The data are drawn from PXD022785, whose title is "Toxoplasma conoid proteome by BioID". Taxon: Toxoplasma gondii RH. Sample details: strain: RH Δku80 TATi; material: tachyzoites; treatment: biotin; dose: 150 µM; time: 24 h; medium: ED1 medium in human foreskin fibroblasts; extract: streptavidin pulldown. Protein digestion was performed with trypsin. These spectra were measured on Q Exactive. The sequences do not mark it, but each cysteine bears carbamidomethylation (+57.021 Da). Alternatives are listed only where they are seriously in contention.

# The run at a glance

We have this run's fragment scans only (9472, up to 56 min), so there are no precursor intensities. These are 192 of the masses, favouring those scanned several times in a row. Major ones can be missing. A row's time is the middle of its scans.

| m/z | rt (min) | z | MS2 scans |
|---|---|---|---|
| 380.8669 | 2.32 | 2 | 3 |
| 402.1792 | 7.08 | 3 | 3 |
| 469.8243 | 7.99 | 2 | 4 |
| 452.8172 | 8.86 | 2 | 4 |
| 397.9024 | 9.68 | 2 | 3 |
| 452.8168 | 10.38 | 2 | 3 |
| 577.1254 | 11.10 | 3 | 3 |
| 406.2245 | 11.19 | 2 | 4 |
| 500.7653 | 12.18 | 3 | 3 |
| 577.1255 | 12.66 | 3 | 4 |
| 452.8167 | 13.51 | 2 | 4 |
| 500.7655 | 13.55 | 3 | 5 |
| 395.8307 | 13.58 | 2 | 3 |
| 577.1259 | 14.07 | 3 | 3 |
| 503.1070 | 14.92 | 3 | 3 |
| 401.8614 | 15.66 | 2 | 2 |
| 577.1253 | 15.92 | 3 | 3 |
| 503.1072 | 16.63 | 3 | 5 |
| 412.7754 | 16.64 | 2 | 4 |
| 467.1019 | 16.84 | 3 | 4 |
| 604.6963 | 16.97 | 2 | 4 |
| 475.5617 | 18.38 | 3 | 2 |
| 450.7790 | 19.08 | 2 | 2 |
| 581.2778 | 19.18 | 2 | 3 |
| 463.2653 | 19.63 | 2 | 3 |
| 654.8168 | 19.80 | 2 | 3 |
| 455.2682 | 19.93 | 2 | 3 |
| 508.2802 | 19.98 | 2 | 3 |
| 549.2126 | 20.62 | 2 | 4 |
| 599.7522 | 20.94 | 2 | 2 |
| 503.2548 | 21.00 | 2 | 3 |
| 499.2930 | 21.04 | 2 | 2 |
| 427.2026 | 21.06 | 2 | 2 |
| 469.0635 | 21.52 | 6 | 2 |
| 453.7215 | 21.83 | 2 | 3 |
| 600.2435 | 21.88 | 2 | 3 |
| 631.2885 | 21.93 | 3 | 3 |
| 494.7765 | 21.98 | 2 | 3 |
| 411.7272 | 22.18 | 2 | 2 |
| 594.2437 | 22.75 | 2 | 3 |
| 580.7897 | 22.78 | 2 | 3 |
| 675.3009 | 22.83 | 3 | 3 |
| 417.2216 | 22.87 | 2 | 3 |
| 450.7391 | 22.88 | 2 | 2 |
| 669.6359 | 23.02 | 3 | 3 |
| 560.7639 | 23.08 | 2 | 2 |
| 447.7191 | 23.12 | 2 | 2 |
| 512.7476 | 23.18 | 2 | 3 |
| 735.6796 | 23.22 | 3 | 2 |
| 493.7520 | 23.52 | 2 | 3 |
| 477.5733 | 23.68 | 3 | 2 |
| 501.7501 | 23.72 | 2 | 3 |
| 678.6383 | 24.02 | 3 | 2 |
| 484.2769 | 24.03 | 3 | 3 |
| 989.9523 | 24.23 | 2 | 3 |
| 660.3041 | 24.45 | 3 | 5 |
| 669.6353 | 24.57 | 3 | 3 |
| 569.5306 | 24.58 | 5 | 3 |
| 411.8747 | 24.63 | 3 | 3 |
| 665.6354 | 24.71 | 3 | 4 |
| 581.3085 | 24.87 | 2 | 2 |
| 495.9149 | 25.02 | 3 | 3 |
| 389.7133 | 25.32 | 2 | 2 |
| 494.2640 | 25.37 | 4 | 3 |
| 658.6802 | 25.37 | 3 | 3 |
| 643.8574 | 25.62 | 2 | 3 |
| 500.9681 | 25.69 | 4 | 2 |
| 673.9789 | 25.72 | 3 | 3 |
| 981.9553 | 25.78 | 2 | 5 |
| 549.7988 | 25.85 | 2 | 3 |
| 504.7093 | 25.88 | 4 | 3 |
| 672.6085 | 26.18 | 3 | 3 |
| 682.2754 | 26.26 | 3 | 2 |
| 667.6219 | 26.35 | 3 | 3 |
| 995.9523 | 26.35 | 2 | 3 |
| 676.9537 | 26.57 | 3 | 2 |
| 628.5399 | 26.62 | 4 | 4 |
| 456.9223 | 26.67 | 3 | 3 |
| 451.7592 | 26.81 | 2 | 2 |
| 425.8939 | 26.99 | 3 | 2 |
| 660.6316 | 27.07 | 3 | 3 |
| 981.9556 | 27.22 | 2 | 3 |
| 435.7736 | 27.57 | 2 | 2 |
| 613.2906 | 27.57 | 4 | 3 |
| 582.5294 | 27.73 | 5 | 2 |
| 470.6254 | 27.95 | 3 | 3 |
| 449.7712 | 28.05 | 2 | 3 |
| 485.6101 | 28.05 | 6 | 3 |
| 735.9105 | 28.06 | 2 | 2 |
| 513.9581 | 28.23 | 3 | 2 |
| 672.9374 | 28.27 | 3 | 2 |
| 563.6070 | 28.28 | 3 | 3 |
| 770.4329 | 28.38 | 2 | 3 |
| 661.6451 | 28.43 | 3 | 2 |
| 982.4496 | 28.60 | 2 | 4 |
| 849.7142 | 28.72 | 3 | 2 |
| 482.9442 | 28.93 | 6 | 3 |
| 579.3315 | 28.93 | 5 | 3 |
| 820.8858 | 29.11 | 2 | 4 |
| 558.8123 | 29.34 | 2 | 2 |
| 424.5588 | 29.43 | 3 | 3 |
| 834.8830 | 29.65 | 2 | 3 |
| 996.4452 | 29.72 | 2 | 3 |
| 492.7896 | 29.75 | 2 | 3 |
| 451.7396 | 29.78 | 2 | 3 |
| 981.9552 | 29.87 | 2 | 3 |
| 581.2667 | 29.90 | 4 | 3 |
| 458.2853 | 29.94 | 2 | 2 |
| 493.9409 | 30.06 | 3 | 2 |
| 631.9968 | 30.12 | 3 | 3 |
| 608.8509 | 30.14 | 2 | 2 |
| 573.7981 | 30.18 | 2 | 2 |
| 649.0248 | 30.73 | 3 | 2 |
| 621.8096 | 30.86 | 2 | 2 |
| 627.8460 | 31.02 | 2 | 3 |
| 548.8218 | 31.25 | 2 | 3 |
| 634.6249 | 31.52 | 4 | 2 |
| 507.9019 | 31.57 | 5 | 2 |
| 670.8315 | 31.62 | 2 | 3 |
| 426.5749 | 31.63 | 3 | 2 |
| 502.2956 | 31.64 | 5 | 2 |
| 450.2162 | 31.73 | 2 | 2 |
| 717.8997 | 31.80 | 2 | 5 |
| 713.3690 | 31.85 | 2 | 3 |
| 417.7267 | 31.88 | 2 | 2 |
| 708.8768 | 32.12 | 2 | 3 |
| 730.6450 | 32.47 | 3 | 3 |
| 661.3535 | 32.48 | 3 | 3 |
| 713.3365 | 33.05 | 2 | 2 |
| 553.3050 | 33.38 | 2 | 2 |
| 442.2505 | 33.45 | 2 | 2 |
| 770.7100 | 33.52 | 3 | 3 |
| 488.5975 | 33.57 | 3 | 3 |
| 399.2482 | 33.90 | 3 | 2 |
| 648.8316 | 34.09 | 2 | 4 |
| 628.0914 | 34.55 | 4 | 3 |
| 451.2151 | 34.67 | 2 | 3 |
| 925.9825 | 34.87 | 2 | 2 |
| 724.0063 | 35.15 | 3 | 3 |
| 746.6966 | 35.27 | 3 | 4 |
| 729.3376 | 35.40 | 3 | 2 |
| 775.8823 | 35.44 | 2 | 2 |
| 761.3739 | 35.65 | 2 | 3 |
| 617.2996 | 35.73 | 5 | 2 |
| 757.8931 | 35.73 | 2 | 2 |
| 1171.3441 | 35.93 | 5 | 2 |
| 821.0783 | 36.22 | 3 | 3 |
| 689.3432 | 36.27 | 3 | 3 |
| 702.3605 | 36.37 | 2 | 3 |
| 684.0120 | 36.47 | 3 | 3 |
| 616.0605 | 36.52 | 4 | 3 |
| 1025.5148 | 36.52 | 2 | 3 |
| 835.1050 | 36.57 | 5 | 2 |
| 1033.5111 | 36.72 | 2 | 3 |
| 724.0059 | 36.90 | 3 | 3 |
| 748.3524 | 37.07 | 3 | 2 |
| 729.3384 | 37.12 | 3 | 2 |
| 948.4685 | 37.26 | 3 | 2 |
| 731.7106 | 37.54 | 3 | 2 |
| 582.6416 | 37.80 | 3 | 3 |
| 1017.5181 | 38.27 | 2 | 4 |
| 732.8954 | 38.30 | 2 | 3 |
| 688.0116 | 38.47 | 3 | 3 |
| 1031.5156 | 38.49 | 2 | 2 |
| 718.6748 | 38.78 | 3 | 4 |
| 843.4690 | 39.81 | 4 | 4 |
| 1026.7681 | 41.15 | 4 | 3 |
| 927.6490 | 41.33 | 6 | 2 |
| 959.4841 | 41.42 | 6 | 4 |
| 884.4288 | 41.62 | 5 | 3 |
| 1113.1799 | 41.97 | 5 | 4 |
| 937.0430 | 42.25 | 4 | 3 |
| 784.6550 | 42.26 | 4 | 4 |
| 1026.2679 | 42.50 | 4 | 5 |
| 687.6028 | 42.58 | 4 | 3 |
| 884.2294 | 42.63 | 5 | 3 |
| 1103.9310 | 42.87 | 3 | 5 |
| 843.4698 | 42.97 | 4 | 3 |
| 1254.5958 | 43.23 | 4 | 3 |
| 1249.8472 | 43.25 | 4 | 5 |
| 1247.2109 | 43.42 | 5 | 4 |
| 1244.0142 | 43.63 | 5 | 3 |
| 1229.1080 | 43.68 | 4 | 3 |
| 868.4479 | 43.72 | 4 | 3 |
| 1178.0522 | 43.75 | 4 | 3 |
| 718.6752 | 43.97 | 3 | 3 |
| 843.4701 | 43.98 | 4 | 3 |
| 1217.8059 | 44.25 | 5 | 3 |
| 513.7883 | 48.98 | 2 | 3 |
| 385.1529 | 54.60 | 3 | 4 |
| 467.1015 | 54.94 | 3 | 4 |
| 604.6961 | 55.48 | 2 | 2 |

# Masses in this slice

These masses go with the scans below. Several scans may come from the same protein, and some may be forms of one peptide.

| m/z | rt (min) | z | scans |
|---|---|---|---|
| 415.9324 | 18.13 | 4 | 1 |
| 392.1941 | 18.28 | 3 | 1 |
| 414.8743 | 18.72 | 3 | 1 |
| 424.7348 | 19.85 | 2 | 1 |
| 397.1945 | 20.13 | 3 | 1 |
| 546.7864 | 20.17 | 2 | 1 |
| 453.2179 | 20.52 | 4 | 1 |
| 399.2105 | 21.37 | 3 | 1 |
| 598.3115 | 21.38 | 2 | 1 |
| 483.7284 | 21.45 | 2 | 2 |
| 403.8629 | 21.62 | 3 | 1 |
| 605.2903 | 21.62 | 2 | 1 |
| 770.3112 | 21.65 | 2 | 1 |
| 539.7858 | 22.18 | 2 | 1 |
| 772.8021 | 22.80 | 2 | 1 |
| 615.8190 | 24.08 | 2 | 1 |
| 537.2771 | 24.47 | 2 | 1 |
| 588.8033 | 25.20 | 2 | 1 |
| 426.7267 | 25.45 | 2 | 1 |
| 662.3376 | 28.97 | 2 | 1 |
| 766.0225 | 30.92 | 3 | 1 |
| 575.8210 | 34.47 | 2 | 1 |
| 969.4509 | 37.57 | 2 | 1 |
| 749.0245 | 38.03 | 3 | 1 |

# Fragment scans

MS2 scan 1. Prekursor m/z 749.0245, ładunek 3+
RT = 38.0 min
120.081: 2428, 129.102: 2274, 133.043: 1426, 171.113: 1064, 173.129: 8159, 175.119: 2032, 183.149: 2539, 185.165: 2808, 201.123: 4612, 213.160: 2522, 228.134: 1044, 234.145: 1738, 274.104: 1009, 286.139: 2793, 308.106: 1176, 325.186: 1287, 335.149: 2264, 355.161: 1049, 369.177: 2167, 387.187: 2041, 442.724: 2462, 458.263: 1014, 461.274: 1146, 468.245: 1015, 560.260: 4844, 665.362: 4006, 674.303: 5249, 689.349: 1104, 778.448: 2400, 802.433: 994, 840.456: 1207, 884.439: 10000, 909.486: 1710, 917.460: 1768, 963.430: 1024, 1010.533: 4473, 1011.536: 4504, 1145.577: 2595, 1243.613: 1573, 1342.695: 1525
Sequence: VLAEEFLDINGCPINPQCR
How sure: 0.90
Not ruled out: none
From: Vacuolar proton pump subunit B (BN1205_070070, B9PQR4)
Peak identities: 175.119 [y1+]; 335.149 [y2+]; 560.260 [y4+]; 674.303 [y5+]; 884.439 [y7+]; 442.724 [y7++]; 213.160 [b2+]; 689.349 [b6+]; 802.433 [b7+]; 917.460 [b8+]; 185.165 [a2+]; 325.186 [internal-PIN]; 120.081 [F immonium]; 133.043 [C(cam) immonium]
Further peaks fit a co-eluting peptide: LGDTVTMLGFNISK, charge 2, m/z 748.39; its peaks: 171.113 [b2+]; 234.145 [y2+]; 286.139 [b3+]; 387.187 [b4+]; 461.274 [y4+]; 665.362 [y6+]; 778.448 [y7+]; 909.486 [y8+]; 1010.533 [y9+]

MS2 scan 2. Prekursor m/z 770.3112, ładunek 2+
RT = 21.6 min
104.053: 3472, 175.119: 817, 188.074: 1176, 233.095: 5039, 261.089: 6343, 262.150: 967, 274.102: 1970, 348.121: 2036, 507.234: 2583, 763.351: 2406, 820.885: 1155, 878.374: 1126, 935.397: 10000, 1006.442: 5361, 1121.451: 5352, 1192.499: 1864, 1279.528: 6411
Sequence: MESADAGDQQNMSR
How sure: 0.99
Not ruled out: none
From: Transmembrane domain-containing protein (BN1205_066980, B9PMK8)
Peak identities: 175.119 [y1+]; 262.150 [y2+]; 507.234 [y4+]; 763.351 [y6+]; 878.374 [y7+]; 935.397 [y8+]; 1006.442 [y9+]; 1121.451 [y10+]; 1192.499 [y11+]; 1279.528 [y12+]; 261.089 [b2+]; 348.121 [b3+]; 233.095 [a2+]; 274.102 [internal-SAD]; 104.053 [M immonium]

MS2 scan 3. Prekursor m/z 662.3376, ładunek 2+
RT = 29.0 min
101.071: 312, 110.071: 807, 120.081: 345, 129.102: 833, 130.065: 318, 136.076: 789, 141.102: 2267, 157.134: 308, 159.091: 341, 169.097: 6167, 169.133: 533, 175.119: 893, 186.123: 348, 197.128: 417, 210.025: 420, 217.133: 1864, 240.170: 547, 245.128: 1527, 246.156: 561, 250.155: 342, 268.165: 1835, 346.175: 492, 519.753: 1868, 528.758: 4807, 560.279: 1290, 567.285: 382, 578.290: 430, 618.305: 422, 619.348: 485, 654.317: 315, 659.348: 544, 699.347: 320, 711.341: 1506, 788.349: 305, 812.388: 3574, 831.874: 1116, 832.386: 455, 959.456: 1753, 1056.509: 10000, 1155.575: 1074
Sequence: APVPFTGSTQYR
How sure: 0.99
Not ruled out: none
From: Microtubule associated protein SPM1 (TGRH88_067480, A0A7J6K285)
Peak identities: 175.119 [y1+]; 567.285 [y4+]; 654.317 [y5+]; 711.341 [y6+]; 812.388 [y7+]; 959.456 [y8+]; 1056.509 [y9+]; 528.758 [y9++]; 1155.575 [y10+]; 578.290 [y10++]; 169.097 [b2+]; 268.165 [b3+]; 519.753 [y9-H2O++]; 618.305 [y11-NH3++]; 250.155 [b3-H2O+]; 141.102 [a2+]; 240.170 [a3+]; 169.133 [internal-PV-CO]; 197.128 [internal-PV]; 217.133 [internal-PF-CO]; 245.128 [internal-PF]; 346.175 [internal-PFT]; 101.071 [Q immonium]; 120.081 [F immonium]; 136.076 [Y immonium]

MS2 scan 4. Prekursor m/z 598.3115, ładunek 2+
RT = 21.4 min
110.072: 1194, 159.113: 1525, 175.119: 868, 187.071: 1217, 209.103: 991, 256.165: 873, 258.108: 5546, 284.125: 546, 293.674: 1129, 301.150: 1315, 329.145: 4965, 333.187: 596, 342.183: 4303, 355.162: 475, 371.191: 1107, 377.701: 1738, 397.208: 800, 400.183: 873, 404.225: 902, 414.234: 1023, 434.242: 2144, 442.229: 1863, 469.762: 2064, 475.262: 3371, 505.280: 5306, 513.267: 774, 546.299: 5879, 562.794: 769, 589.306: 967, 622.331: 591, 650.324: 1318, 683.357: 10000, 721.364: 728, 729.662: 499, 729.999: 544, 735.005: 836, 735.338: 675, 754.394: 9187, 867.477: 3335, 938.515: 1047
Sequence: ADAALAHAAAASR
How sure: 0.99
Not ruled out: none
From: Vacuolar proton pump subunit B (BN1205_070070, B9PQR4)
Peak identities: 175.119 [y1+]; 333.187 [y3+]; 404.225 [y4+]; 475.262 [y5+]; 546.299 [y6+]; 683.357 [y7+]; 342.183 [y7++]; 754.394 [y8+]; 377.701 [y8++]; 867.477 [y9+]; 434.242 [y9++]; 938.515 [y10+]; 469.762 [y10++]; 505.280 [y11++]; 562.794 [y12++]; 187.071 [b2+]; 258.108 [b3+]; 329.145 [b4+]; 442.229 [b5+]; 513.267 [b6+]; 650.324 [b7+]; 721.364 [b8+]; 301.150 [a4+]; 414.234 [a5+]; 622.331 [a7+]; 589.306 [parent-H2O++]; 209.103 [internal-AH]; 256.165 [internal-AAL]; 371.191 [internal-DAAL]; 110.072 [H immonium]

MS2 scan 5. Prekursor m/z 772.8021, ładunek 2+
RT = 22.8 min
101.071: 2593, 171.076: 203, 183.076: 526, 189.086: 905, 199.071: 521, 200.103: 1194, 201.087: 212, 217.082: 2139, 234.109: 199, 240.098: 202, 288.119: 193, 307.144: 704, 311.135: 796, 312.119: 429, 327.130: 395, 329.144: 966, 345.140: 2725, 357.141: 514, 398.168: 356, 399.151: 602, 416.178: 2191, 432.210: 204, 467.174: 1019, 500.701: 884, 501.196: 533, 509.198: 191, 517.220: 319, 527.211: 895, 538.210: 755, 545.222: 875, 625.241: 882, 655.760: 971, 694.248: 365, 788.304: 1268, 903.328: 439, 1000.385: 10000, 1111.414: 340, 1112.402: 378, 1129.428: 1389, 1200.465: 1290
Sequence: SEQAEPDYSACCK
How sure: 0.99
Not ruled out: none
From: Microtubule associated protein SPM1 (TGRH88_067480, A0A7J6K285)
Peak identities: 307.144 [y2+]; 467.174 [y3+]; 538.210 [y4+]; 625.241 [y5+]; 788.304 [y6+]; 903.328 [y7+]; 1000.385 [y8+]; 500.701 [y8++]; 1129.428 [y9+]; 1200.465 [y10+]; 217.082 [b2+]; 345.140 [b3+]; 416.178 [b4+]; 545.222 [b5+]; 1111.414 [y9-H2O+]; 1112.402 [y9-NH3+]; 655.760 [y11-H2O++]; 199.071 [b2-H2O+]; 327.130 [b3-H2O+]; 398.168 [b4-H2O+]; 399.151 [b4-NH3+]; 527.211 [b5-H2O+]; 189.086 [a2+]; 183.076 [internal-AE-H2O]; 200.103 [internal-QA]; 201.087 [internal-AE]; 311.135 [internal-EQA-H2O]; 329.144 [internal-EQA]; 694.248 [internal-PDYSAC]; 101.071 [Q immonium]

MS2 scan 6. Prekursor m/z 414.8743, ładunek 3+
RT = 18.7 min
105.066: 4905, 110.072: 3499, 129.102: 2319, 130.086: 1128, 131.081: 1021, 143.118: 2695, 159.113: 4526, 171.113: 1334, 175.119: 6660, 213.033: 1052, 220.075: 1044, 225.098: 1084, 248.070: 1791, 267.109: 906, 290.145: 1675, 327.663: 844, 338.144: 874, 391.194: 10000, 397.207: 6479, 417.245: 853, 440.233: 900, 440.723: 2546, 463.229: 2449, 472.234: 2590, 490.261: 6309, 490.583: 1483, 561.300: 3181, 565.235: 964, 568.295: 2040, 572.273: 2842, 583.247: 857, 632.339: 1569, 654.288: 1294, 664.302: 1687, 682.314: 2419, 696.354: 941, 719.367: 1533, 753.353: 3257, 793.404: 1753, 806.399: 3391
Sequence: VAEHSSAAVTDR
How sure: 0.99
Not ruled out: none
From: GAP45 (BN1205_064420, A0A0F7V9A2)
Peak identities: 175.119 [y1+]; 290.145 [y2+]; 391.194 [y3+]; 490.261 [y4+]; 561.300 [y5+]; 632.339 [y6+]; 719.367 [y7+]; 806.399 [y8+]; 472.234 [y9++]; 572.273 [y11++]; 171.113 [b2+]; 682.314 [b7+]; 753.353 [b8+]; 463.229 [y9-H2O++]; 664.302 [b7-H2O+]; 143.118 [a2+]; 225.098 [internal-HS]; 267.109 [internal-EH]; 338.144 [internal-AEH]; 110.072 [H immonium]

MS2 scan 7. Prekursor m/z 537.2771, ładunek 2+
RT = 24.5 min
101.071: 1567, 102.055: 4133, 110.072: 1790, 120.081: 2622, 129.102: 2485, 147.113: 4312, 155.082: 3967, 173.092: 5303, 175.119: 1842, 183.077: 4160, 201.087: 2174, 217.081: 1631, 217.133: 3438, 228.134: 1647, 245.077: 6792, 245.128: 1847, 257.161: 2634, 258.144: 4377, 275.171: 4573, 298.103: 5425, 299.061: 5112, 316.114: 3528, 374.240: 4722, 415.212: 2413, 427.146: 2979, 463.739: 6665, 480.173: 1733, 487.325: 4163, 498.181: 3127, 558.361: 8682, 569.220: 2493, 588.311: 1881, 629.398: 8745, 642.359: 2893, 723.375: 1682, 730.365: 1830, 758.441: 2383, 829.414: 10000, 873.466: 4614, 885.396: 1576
Sequence: EADEAALVQK
How sure: 0.99
Not ruled out: none
From: ATP-dependent RNA helicase, putative (BN1205_109400, B9QP65)
Peak identities: 147.113 [y1+]; 275.171 [y2+]; 374.240 [y3+]; 487.325 [y4+]; 558.361 [y5+]; 629.398 [y6+]; 758.441 [y7+]; 873.466 [y8+]; 201.087 [b2+]; 316.114 [b3+]; 129.102 [y1-H2O+]; 257.161 [y2-H2O+]; 258.144 [y2-NH3+]; 183.077 [b2-H2O+]; 298.103 [b3-H2O+]; 427.146 [b4-H2O+]; 498.181 [b5-H2O+]; 569.220 [b6-H2O+]; 102.055 [a1+]; 173.092 [a2+]; 217.081 [internal-DE-CO]; 228.134 [internal-VQ]; 245.077 [internal-DE]; 101.071 [Q immonium]

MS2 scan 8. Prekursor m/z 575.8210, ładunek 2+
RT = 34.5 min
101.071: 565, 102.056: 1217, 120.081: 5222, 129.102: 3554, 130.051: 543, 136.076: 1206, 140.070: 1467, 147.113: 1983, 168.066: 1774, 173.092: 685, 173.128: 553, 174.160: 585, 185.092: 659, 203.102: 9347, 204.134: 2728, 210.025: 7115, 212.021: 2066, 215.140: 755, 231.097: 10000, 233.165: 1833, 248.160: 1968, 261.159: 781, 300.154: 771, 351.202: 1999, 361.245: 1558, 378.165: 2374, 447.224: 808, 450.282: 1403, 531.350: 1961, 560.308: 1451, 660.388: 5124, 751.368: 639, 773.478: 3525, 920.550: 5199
Sequence: TEFIEGIITK
How sure: 0.99
Not ruled out: none
From: Dense granule protein GRA12 (BN1205_082410, B9QDT9)
Peak identities: 147.113 [y1+]; 248.160 [y2+]; 361.245 [y3+]; 531.350 [y5+]; 660.388 [y6+]; 773.478 [y7+]; 920.550 [y8+]; 231.097 [b2+]; 378.165 [b3+]; 129.102 [y1-H2O+]; 203.102 [a2+]; 215.140 [internal-IT]; 233.165 [internal-FI-CO]; 261.159 [internal-FI]; 300.154 [internal-IEG]; 447.224 [internal-FIEG]; 102.056 [E immonium]; 120.081 [F immonium]

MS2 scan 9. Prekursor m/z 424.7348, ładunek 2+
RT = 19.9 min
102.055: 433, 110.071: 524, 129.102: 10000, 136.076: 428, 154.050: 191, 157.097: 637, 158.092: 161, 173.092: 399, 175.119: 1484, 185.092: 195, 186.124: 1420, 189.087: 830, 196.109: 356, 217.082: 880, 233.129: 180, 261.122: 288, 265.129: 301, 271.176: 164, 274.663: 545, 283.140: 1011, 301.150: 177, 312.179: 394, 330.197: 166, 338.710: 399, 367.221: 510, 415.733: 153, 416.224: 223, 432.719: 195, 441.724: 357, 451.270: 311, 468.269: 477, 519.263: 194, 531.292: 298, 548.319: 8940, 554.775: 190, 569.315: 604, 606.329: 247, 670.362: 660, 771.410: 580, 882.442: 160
Sequence: DGKPYIR
How sure: 0.90
Not ruled out: KGDYLPR, 0.10
Peak identities under the best match: 175.119 [y1+]; 451.270 [y3+]; 548.319 [y4+]; 274.663 [y4++]; 338.710 [y5++]; 367.221 [y6++]; 301.150 [b3+]; 158.092 [y1-NH3+]; 271.176 [y2-NH3+]; 531.292 [y4-NH3+]; 330.197 [y5-NH3++]; 283.140 [b3-H2O+]; 415.733 [parent-H2O++]; 416.224 [parent-NH3++]; 186.124 [internal-GK]; 233.129 [internal-PY-CO]; 261.122 [internal-PY]; 136.076 [Y immonium]

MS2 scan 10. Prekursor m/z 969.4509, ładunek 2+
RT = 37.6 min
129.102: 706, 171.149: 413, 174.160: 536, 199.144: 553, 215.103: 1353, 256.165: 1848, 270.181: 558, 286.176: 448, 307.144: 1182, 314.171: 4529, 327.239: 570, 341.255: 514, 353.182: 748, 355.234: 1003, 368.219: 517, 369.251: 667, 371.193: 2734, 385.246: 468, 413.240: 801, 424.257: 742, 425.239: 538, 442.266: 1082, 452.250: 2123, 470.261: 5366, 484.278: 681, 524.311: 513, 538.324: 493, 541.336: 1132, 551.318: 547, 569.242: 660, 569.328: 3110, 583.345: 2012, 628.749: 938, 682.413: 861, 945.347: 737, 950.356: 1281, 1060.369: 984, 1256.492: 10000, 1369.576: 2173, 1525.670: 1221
Sequence: VDVVGVIPVDCSEFDCK
How sure: 0.99
Not ruled out: none
From: Immune mapped protein 2 N-terminal domain-containing protein (TGVEG_227030, A0A125YJ57)
Peak identities: 307.144 [y2+]; 569.242 [y4+]; 945.347 [y7+]; 1060.369 [y8+]; 1256.492 [y10+]; 628.749 [y10++]; 1369.576 [y11+]; 1525.670 [y13+]; 215.103 [b2+]; 314.171 [b3+]; 413.240 [b4+]; 470.261 [b5+]; 569.328 [b6+]; 682.413 [b7+]; 129.102 [y1-H2O+]; 452.250 [b5-H2O+]; 551.318 [b6-H2O+]; 286.176 [a3+]; 385.246 [a4+]; 442.266 [a5+]; 541.336 [a6+]; 171.149 [internal-VV-CO]; 199.144 [internal-VV]; 256.165 [internal-VVG]; 270.181 [internal-GVI]; 355.234 [internal-VVGV]; 369.251 [internal-VGVI]; 371.193 [internal-DVVG]; 425.239 [internal-IPVD]

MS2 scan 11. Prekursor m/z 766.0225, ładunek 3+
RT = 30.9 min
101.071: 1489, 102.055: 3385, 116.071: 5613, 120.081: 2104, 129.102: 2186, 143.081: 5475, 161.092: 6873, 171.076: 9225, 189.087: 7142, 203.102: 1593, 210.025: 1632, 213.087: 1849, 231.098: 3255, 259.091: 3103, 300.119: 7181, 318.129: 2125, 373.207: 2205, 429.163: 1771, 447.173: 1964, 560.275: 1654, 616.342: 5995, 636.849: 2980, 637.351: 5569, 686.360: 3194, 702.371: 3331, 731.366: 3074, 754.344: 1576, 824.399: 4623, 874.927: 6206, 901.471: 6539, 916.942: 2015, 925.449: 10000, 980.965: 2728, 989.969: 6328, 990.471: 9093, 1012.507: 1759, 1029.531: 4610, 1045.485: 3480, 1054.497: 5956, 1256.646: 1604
Sequence: STEETTDEFNIQGLDSRPEK
How sure: 0.99
Not ruled out: none
From: Transmembrane domain-containing protein (BN1205_066980, B9PMK8)
Peak identities: 373.207 [y3+]; 616.342 [y5+]; 731.366 [y6+]; 901.471 [y8+]; 1029.531 [y9+]; 1256.646 [y11+]; 702.371 [y12++]; 824.399 [y14++]; 874.927 [y15++]; 925.449 [y16++]; 989.969 [y17++]; 1054.497 [y18++]; 189.087 [b2+]; 318.129 [b3+]; 447.173 [b4+]; 129.102 [y1-H2O+]; 1012.507 [y9-NH3+]; 916.942 [y16-NH3++]; 980.965 [y17-H2O++]; 1045.485 [y18-H2O++]; 171.076 [b2-H2O+]; 300.119 [b3-H2O+]; 429.163 [b4-H2O+]; 161.092 [a2+]; 203.102 [internal-TT]; 213.087 [internal-TE-H2O]; 231.098 [internal-TE]; 259.091 [internal-EE]; 101.071 [Q immonium]; 102.055 [E immonium]; 120.081 [F immonium]; 990.471 [y17++ iso1]

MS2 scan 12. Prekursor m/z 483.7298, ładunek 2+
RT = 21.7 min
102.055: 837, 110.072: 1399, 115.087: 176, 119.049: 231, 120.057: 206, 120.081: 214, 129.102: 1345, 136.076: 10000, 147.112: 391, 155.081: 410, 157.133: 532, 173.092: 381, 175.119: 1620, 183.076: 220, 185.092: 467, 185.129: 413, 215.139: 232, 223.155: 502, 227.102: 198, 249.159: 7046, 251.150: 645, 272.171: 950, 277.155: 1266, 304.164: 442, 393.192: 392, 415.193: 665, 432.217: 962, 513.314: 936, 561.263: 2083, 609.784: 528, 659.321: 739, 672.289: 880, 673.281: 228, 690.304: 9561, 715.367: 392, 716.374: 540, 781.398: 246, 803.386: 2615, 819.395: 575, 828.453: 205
Sequence: YLEEQER
How sure: 0.99
Not ruled out: none
From: Vacuolar proton pump subunit B (BN1205_070070, B9PQR4)
Peak identities: 175.119 [y1+]; 304.164 [y2+]; 432.217 [y3+]; 561.263 [y4+]; 690.304 [y5+]; 803.386 [y6+]; 277.155 [b2+]; 415.193 [y3-NH3+]; 672.289 [y5-H2O+]; 673.281 [y5-NH3+]; 393.192 [y6-H2O++]; 249.159 [a2+]; 102.055 [E immonium]; 136.076 [Y immonium]

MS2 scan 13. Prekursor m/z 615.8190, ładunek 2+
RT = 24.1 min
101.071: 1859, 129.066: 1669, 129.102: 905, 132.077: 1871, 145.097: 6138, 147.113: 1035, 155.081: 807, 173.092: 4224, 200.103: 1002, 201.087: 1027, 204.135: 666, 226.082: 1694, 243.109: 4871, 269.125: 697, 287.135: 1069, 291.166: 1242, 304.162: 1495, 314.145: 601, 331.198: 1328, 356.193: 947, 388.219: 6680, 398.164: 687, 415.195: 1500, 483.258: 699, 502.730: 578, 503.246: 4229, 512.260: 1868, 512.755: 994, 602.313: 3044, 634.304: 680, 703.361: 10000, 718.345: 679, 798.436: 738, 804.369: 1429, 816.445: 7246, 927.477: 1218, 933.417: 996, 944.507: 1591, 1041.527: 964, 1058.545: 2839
Sequence: unknown

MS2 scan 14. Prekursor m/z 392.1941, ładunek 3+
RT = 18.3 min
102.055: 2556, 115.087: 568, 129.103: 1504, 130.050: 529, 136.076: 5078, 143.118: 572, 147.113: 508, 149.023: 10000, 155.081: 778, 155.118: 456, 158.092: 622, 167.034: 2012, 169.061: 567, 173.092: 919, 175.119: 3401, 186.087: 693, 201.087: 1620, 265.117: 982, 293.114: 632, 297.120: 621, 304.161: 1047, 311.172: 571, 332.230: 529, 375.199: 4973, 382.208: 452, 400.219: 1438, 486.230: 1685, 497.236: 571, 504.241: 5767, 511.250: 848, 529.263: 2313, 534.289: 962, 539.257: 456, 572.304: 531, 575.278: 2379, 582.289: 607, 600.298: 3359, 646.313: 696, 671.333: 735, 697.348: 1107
Sequence: KAEAEAAEAER
How sure: 0.99
Not ruled out: none
From: GAP45 (BN1205_064420, A0A0F7V9A2)
Peak identities: 175.119 [y1+]; 304.161 [y2+]; 375.199 [y3+]; 504.241 [y4+]; 575.278 [y5+]; 646.313 [y6+]; 400.219 [b4+]; 529.263 [b5+]; 600.298 [b6+]; 671.333 [b7+]; 158.092 [y1-NH3+]; 486.230 [y4-H2O+]; 311.172 [b3-H2O+]; 382.208 [b4-H2O+]; 511.250 [b5-H2O+]; 582.289 [b6-H2O+]; 572.304 [a6+]; 173.092 [internal-AE-CO]; 201.087 [internal-AE]; 102.055 [E immonium]

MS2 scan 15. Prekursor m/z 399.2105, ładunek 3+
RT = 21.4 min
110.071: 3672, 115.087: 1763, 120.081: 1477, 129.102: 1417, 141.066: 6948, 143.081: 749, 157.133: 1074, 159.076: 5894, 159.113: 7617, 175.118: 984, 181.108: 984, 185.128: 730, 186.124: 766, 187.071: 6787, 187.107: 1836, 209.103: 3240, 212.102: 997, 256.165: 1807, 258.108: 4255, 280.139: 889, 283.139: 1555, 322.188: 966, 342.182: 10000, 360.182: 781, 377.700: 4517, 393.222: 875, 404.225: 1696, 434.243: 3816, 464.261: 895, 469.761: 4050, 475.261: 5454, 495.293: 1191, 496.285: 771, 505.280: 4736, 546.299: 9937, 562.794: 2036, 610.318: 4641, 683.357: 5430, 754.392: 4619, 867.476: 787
The same neutral mass as scan 4, in a different charge state and at about the same time. Shared peaks include scan 4's y7++, y8+, y8++, y9+, y9++, y10++, y11++ and y12++.
Sequence: ADAALAHAAAASR
How sure: 0.99
Not ruled out: none
From: Vacuolar proton pump subunit B (BN1205_070070, B9PQR4)
Peak identities: 175.118 [y1+]; 404.225 [y4+]; 475.261 [y5+]; 546.299 [y6+]; 683.357 [y7+]; 342.182 [y7++]; 754.392 [y8+]; 377.700 [y8++]; 867.476 [y9+]; 434.243 [y9++]; 469.761 [y10++]; 505.280 [y11++]; 562.794 [y12++]; 187.071 [b2+]; 258.108 [b3+]; 159.076 [a2+]; 115.087 [internal-AA-CO]; 143.081 [internal-AA]; 157.133 [internal-AL-CO]; 181.108 [internal-AH-CO]; 185.128 [internal-AL]; 209.103 [internal-AH]; 256.165 [internal-AAL]; 280.139 [internal-AHA]; 322.188 [internal-LAH]; 393.222 [internal-ALAH]; 110.071 [H immonium]

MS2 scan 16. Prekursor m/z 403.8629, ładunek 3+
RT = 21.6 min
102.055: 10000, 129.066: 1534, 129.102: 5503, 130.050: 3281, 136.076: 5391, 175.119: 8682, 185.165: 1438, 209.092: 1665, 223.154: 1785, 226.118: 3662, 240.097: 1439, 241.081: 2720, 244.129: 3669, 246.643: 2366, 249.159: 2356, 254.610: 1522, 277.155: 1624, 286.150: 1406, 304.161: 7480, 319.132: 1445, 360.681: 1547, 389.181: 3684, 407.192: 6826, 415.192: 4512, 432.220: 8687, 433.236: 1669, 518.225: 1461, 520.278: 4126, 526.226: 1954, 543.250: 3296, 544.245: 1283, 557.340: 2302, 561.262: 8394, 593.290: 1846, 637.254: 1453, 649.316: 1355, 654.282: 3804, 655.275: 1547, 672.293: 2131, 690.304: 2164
Relative to scan 12, the neutral mass is about 243.12 Da heavier. Recurring here: that scan's y1+, y2+, y3+, y4+ and y5+. Shifted by that mass: that scan's b2+ to 520.278 (b4+ here).
Sequence: DKYLEEQER
How sure: 0.99
Not ruled out: none
From: Vacuolar proton pump subunit B (BN1205_070070, B9PQR4)
Peak identities: 175.119 [y1+]; 304.161 [y2+]; 432.220 [y3+]; 561.262 [y4+]; 690.304 [y5+]; 244.129 [b2+]; 407.192 [b3+]; 520.278 [b4+]; 649.316 [b5+]; 286.150 [y2-H2O+]; 415.192 [y3-NH3+]; 543.250 [y4-H2O+]; 672.293 [y5-H2O+]; 226.118 [b2-H2O+]; 389.181 [b3-H2O+]; 249.159 [internal-YL-CO]; 277.155 [internal-YL]; 102.055 [E immonium]; 136.076 [Y immonium]

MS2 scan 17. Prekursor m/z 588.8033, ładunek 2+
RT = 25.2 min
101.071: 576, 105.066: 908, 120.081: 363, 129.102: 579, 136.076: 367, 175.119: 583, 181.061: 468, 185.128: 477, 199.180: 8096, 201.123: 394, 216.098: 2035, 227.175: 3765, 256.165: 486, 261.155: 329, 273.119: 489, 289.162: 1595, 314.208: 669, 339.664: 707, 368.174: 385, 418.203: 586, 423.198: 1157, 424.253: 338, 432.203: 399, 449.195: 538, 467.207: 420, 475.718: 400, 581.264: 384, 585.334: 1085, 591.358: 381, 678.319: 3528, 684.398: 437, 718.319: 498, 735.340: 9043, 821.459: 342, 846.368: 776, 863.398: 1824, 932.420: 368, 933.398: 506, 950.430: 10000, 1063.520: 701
Sequence: LLSQGPYENR
How sure: 0.99
Not ruled out: none
From: Vacuolar proton pump subunit B (BN1205_070070, B9PQR4)
Peak identities: 175.119 [y1+]; 289.162 [y2+]; 418.203 [y3+]; 581.264 [y4+]; 678.319 [y5+]; 339.664 [y5++]; 735.340 [y6+]; 368.174 [y6++]; 863.398 [y7+]; 432.203 [y7++]; 950.430 [y8+]; 475.718 [y8++]; 1063.520 [y9+]; 227.175 [b2+]; 314.208 [b3+]; 718.319 [y6-NH3+]; 846.368 [y7-NH3+]; 423.198 [y7-H2O++]; 932.420 [y8-H2O+]; 933.398 [y8-NH3+]; 467.207 [y8-NH3++]; 424.253 [b4-H2O+]; 199.180 [a2+]; 201.123 [internal-LS]; 216.098 [internal-SQ]; 273.119 [internal-SQG]; 101.071 [Q immonium]; 136.076 [Y immonium]
Further peaks fit a co-eluting peptide: LAAVHVPQVNK, charge 2, m/z 588.35; its peaks: 185.128 [b2+]; 256.165 [b3+]; 261.155 [y2+]; 585.334 [y5+]; 591.358 [b6+]; 684.398 [y6+]; 821.459 [y7+]

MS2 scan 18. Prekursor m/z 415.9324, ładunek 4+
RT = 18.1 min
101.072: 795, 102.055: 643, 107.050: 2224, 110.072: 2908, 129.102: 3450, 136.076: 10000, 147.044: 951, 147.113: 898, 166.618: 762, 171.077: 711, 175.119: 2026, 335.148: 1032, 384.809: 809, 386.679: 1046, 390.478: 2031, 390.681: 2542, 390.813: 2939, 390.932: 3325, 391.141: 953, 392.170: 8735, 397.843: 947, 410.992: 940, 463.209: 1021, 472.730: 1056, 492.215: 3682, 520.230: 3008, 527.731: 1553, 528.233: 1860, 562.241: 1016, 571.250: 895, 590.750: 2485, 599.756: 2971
Sequence: SESHVDRGDASGAGCR
How sure: 0.90
Not ruled out: none
From: pyruvate kinase (BN1205_105190, B6KVA2)
Peak identities: 175.119 [y1+]; 335.148 [y2+]; 392.170 [y3+]; 463.209 [y4+]; 520.230 [y5+]; 492.215 [b9++]; 527.731 [b10++]; 571.250 [b11++]; 599.756 [b12++]; 562.241 [b11-H2O++]; 590.750 [b12-H2O++]; 102.055 [E immonium]; 110.072 [H immonium]; 528.233 [b10++ iso1]

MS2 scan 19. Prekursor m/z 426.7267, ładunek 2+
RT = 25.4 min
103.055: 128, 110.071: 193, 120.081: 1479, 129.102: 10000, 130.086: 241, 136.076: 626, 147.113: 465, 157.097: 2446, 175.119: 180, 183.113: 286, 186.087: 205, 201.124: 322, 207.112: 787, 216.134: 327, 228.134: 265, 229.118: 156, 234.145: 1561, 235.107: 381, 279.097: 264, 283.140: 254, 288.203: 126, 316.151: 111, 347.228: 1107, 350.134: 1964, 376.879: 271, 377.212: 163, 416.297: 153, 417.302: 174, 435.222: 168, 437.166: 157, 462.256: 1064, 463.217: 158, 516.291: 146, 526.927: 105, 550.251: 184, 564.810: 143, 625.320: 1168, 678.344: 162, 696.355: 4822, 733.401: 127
Sequence: GVAYDLSK
How sure: 0.99
Not ruled out: none
From: Immune mapped protein 2 N-terminal domain-containing protein (TGVEG_227030, A0A125YJ57)
Peak identities: 147.113 [y1+]; 234.145 [y2+]; 347.228 [y3+]; 462.256 [y4+]; 625.320 [y5+]; 696.355 [y6+]; 157.097 [b2+]; 228.134 [b3+]; 130.086 [y1-NH3+]; 216.134 [y2-H2O+]; 678.344 [y6-H2O+]; 129.102 [a2+]; 183.113 [internal-LS-H2O]; 201.124 [internal-LS]; 207.112 [internal-AY-CO]; 229.118 [internal-DL]; 235.107 [internal-AY]; 279.097 [internal-YD]; 316.151 [internal-DLS]; 350.134 [internal-AYD]; 463.217 [internal-AYDL]; 136.076 [Y immonium]

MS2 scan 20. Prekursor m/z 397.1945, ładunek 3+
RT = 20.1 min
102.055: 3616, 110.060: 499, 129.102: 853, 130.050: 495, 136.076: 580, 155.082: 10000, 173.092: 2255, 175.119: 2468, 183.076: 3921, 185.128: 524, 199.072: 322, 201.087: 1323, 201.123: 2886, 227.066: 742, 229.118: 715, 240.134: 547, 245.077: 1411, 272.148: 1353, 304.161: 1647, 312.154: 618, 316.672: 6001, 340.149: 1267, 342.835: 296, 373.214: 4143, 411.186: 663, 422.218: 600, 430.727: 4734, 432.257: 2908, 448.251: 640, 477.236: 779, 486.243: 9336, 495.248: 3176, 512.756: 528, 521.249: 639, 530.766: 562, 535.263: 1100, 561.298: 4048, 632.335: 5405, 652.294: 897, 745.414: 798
Sequence: EAEDLAEKER
How sure: 0.99
Not ruled out: none
From: GAP45 (BN1205_064420, A0A0F7V9A2)
Peak identities: 175.119 [y1+]; 304.161 [y2+]; 432.257 [y3+]; 561.298 [y4+]; 632.335 [y5+]; 316.672 [y5++]; 745.414 [y6+]; 373.214 [y6++]; 430.727 [y7++]; 495.248 [y8++]; 530.766 [y9++]; 201.087 [b2+]; 272.148 [y4-H2O++]; 422.218 [y7-NH3++]; 486.243 [y8-H2O++]; 183.076 [b2-H2O+]; 102.055 [a1+]; 173.092 [a2+]; 185.128 [internal-LA]; 201.123 [internal-DL-CO]; 227.066 [internal-ED-H2O]; 229.118 [internal-DL]; 245.077 [internal-ED]

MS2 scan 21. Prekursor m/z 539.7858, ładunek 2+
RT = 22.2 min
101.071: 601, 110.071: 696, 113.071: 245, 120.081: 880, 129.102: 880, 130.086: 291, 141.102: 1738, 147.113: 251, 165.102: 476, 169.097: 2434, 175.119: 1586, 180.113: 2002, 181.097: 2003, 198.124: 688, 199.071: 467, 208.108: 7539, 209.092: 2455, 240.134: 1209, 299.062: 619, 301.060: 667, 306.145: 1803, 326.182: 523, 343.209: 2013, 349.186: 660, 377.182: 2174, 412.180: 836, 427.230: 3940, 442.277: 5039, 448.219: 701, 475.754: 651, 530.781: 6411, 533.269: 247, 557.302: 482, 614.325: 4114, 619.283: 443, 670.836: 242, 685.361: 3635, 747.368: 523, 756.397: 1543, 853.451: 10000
Sequence: QPPAAGDVPAR
How sure: 0.99
Not ruled out: none
From: Microtubule associated protein SPM1 (TGRH88_067480, A0A7J6K285)
Peak identities: 175.119 [y1+]; 343.209 [y3+]; 442.277 [y4+]; 557.302 [y5+]; 614.325 [y6+]; 685.361 [y7+]; 756.397 [y8+]; 853.451 [y9+]; 427.230 [y9++]; 475.754 [y10++]; 326.182 [y3-NH3+]; 208.108 [b2-H2O+]; 209.092 [b2-NH3+]; 306.145 [b3-NH3+]; 377.182 [b4-NH3+]; 448.219 [b5-NH3+]; 619.283 [b7-H2O+]; 101.071 [a1+]; 198.124 [a2+]; 530.781 [parent-H2O++]; 141.102 [internal-PA-CO]; 169.097 [internal-PA]; 240.134 [internal-PAA]; 412.180 [internal-PAAGD]

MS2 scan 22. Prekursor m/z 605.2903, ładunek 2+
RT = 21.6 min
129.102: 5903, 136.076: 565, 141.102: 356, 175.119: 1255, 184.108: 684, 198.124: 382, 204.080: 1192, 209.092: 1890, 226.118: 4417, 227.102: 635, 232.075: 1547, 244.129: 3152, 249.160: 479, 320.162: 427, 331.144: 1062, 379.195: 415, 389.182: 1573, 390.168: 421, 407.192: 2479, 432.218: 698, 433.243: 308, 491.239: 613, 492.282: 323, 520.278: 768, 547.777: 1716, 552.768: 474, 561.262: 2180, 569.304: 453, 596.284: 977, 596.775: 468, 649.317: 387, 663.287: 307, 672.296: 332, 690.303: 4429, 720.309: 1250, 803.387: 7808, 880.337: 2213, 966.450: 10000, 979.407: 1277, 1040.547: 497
Same neutral mass as scan 16, in a different charge state and at about the same time. Recurring here: scan 16's b2+, b3+, b4+, b5+, y1+, y3+, y4+ and y5+.
Sequence: DKYLEEQER
How sure: 0.99
Not ruled out: none
From: Vacuolar proton pump subunit B (BN1205_070070, B9PQR4)
Peak identities: 175.119 [y1+]; 432.218 [y3+]; 561.262 [y4+]; 690.303 [y5+]; 803.387 [y6+]; 966.450 [y7+]; 547.777 [y8++]; 244.129 [b2+]; 407.192 [b3+]; 520.278 [b4+]; 649.317 [b5+]; 672.296 [y5-H2O+]; 226.118 [b2-H2O+]; 227.102 [b2-NH3+]; 389.182 [b3-H2O+]; 390.168 [b3-NH3+]; 379.195 [a3+]; 492.282 [a4+]; 596.284 [parent-H2O++]; 596.775 [parent-NH3++]; 136.076 [Y immonium]

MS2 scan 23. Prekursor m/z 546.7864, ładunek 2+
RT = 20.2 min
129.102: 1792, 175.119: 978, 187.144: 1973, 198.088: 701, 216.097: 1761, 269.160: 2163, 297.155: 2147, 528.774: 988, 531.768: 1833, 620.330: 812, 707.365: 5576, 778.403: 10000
Sequence: AGSVASSSTAVR
How sure: 0.90
Not ruled out: none
From: Poly(ADP-ribose) polymerase catalytic domain protein (TGVEG_202030, V4ZGN9)
Peak identities: 175.119 [y1+]; 620.330 [y6+]; 707.365 [y7+]; 778.403 [y8+]; 216.097 [b3+]; 198.088 [b3-H2O+]; 297.155 [b4-H2O+]

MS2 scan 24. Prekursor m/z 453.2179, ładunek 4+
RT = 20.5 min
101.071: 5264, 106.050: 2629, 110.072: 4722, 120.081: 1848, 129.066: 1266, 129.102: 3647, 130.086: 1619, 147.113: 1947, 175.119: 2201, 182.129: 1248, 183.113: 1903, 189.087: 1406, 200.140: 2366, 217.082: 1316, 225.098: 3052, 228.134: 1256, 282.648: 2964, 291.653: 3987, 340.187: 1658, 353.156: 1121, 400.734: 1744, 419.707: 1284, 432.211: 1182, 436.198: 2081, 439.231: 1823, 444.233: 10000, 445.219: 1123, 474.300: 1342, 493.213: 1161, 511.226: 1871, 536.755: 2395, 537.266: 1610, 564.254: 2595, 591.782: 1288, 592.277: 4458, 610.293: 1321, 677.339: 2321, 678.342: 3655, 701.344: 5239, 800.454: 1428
Sequence: GASHGTVQFSHPEEAQK
How sure: 0.99
Not ruled out: none
From: Microtubule associated protein SPM1 (TGRH88_067480, A0A7J6K285)
Peak identities: 147.113 [y1+]; 701.344 [y6+]; 419.707 [y7++]; 536.755 [y9++]; 129.066 [b2+]; 353.156 [b4+]; 511.226 [b6+]; 610.293 [b7+]; 129.102 [y1-H2O+]; 130.086 [y1-NH3+]; 591.782 [y10-H2O++]; 493.213 [b6-H2O+]; 101.071 [a2+]; 110.072 [H immonium]; 120.081 [F immonium]

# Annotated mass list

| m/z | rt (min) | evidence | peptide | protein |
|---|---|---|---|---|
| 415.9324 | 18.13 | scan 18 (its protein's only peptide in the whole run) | SESHVDRGDASGAGCR | pyruvate kinase (B6KVA2) (rests on one peptide) |
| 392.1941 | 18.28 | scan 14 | KAEAEAAEAER | GAP45 (A0A0F7V9A2) |
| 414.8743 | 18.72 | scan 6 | VAEHSSAAVTDR | GAP45 (A0A0F7V9A2) |
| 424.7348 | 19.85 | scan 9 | DGKPYIR | - |
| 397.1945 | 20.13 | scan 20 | EAEDLAEKER | GAP45 (A0A0F7V9A2) |
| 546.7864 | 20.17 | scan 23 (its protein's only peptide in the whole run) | AGSVASSSTAVR | Poly(ADP-ribose) polymerase catalytic domain protein (V4ZGN9) (rests on one peptide) |
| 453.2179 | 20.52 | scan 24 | GASHGTVQFSHPEEAQK | Microtubule associated protein SPM1 (A0A7J6K285) |
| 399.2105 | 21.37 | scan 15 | ADAALAHAAAASR | Vacuolar proton pump subunit B (B9PQR4) |
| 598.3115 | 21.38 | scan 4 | ADAALAHAAAASR | Vacuolar proton pump subunit B (B9PQR4) |
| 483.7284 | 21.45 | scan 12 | YLEEQER | Vacuolar proton pump subunit B (B9PQR4) |
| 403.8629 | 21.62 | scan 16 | DKYLEEQER | Vacuolar proton pump subunit B (B9PQR4) |
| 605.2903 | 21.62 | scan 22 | DKYLEEQER | Vacuolar proton pump subunit B (B9PQR4) |
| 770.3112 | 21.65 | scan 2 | MESADAGDQQNMSR | Transmembrane domain-containing protein (B9PMK8) |
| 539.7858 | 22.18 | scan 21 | QPPAAGDVPAR | Microtubule associated protein SPM1 (A0A7J6K285) |
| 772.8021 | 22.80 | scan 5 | SEQAEPDYSACCK | Microtubule associated protein SPM1 (A0A7J6K285) |
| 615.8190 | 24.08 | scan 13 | unlabelled | - |
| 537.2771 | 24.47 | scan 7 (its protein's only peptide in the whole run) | EADEAALVQK | ATP-dependent RNA helicase, putative (B9QP65) (rests on one peptide) |
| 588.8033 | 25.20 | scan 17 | LLSQGPYENR | Vacuolar proton pump subunit B (B9PQR4) |
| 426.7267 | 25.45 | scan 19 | GVAYDLSK | Immune mapped protein 2 N-terminal domain-containing protein (A0A125YJ57) |
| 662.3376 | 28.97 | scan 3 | APVPFTGSTQYR | Microtubule associated protein SPM1 (A0A7J6K285) |
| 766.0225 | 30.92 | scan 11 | STEETTDEFNIQGLDSRPEK | Transmembrane domain-containing protein (B9PMK8) |
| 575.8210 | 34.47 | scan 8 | TEFIEGIITK | Dense granule protein GRA12 (B9QDT9) |
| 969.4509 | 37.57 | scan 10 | VDVVGVIPVDCSEFDCK | Immune mapped protein 2 N-terminal domain-containing protein (A0A125YJ57) |
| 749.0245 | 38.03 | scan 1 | VLAEEFLDINGCPINPQCR | Vacuolar proton pump subunit B (B9PQR4) |

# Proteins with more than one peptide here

- Scans 1, 4, 12, 15, 16, 17 and 22: 5 peptides of Vacuolar proton pump subunit B (BN1205_070070, B9PQR4). These scans cover residues 8-20, 128-146, 444-453 and 489-497 of its 505 residues.
- Scans 2 and 11: 2 peptides of Transmembrane domain-containing protein (BN1205_066980, B9PMK8). These scans cover residues 21-40 and 547-560 of its 589 residues.
- Scans 3, 5, 21 and 24: 4 peptides of Microtubule associated protein SPM1 (TGRH88_067480, A0A7J6K285). These scans cover residues 33-45, 52-68, 91-101 and 141-152 of its 351 residues.
- Scans 6, 14 and 20: 3 peptides of GAP45 (BN1205_064420, A0A0F7V9A2). These scans cover residues 17-26, 80-90 and 180-191 of its 245 residues.
- Scans 10 and 19: 2 peptides of Immune mapped protein 2 N-terminal domain-containing protein (TGVEG_227030, A0A125YJ57). These scans cover residues 125-149 of its 170 residues.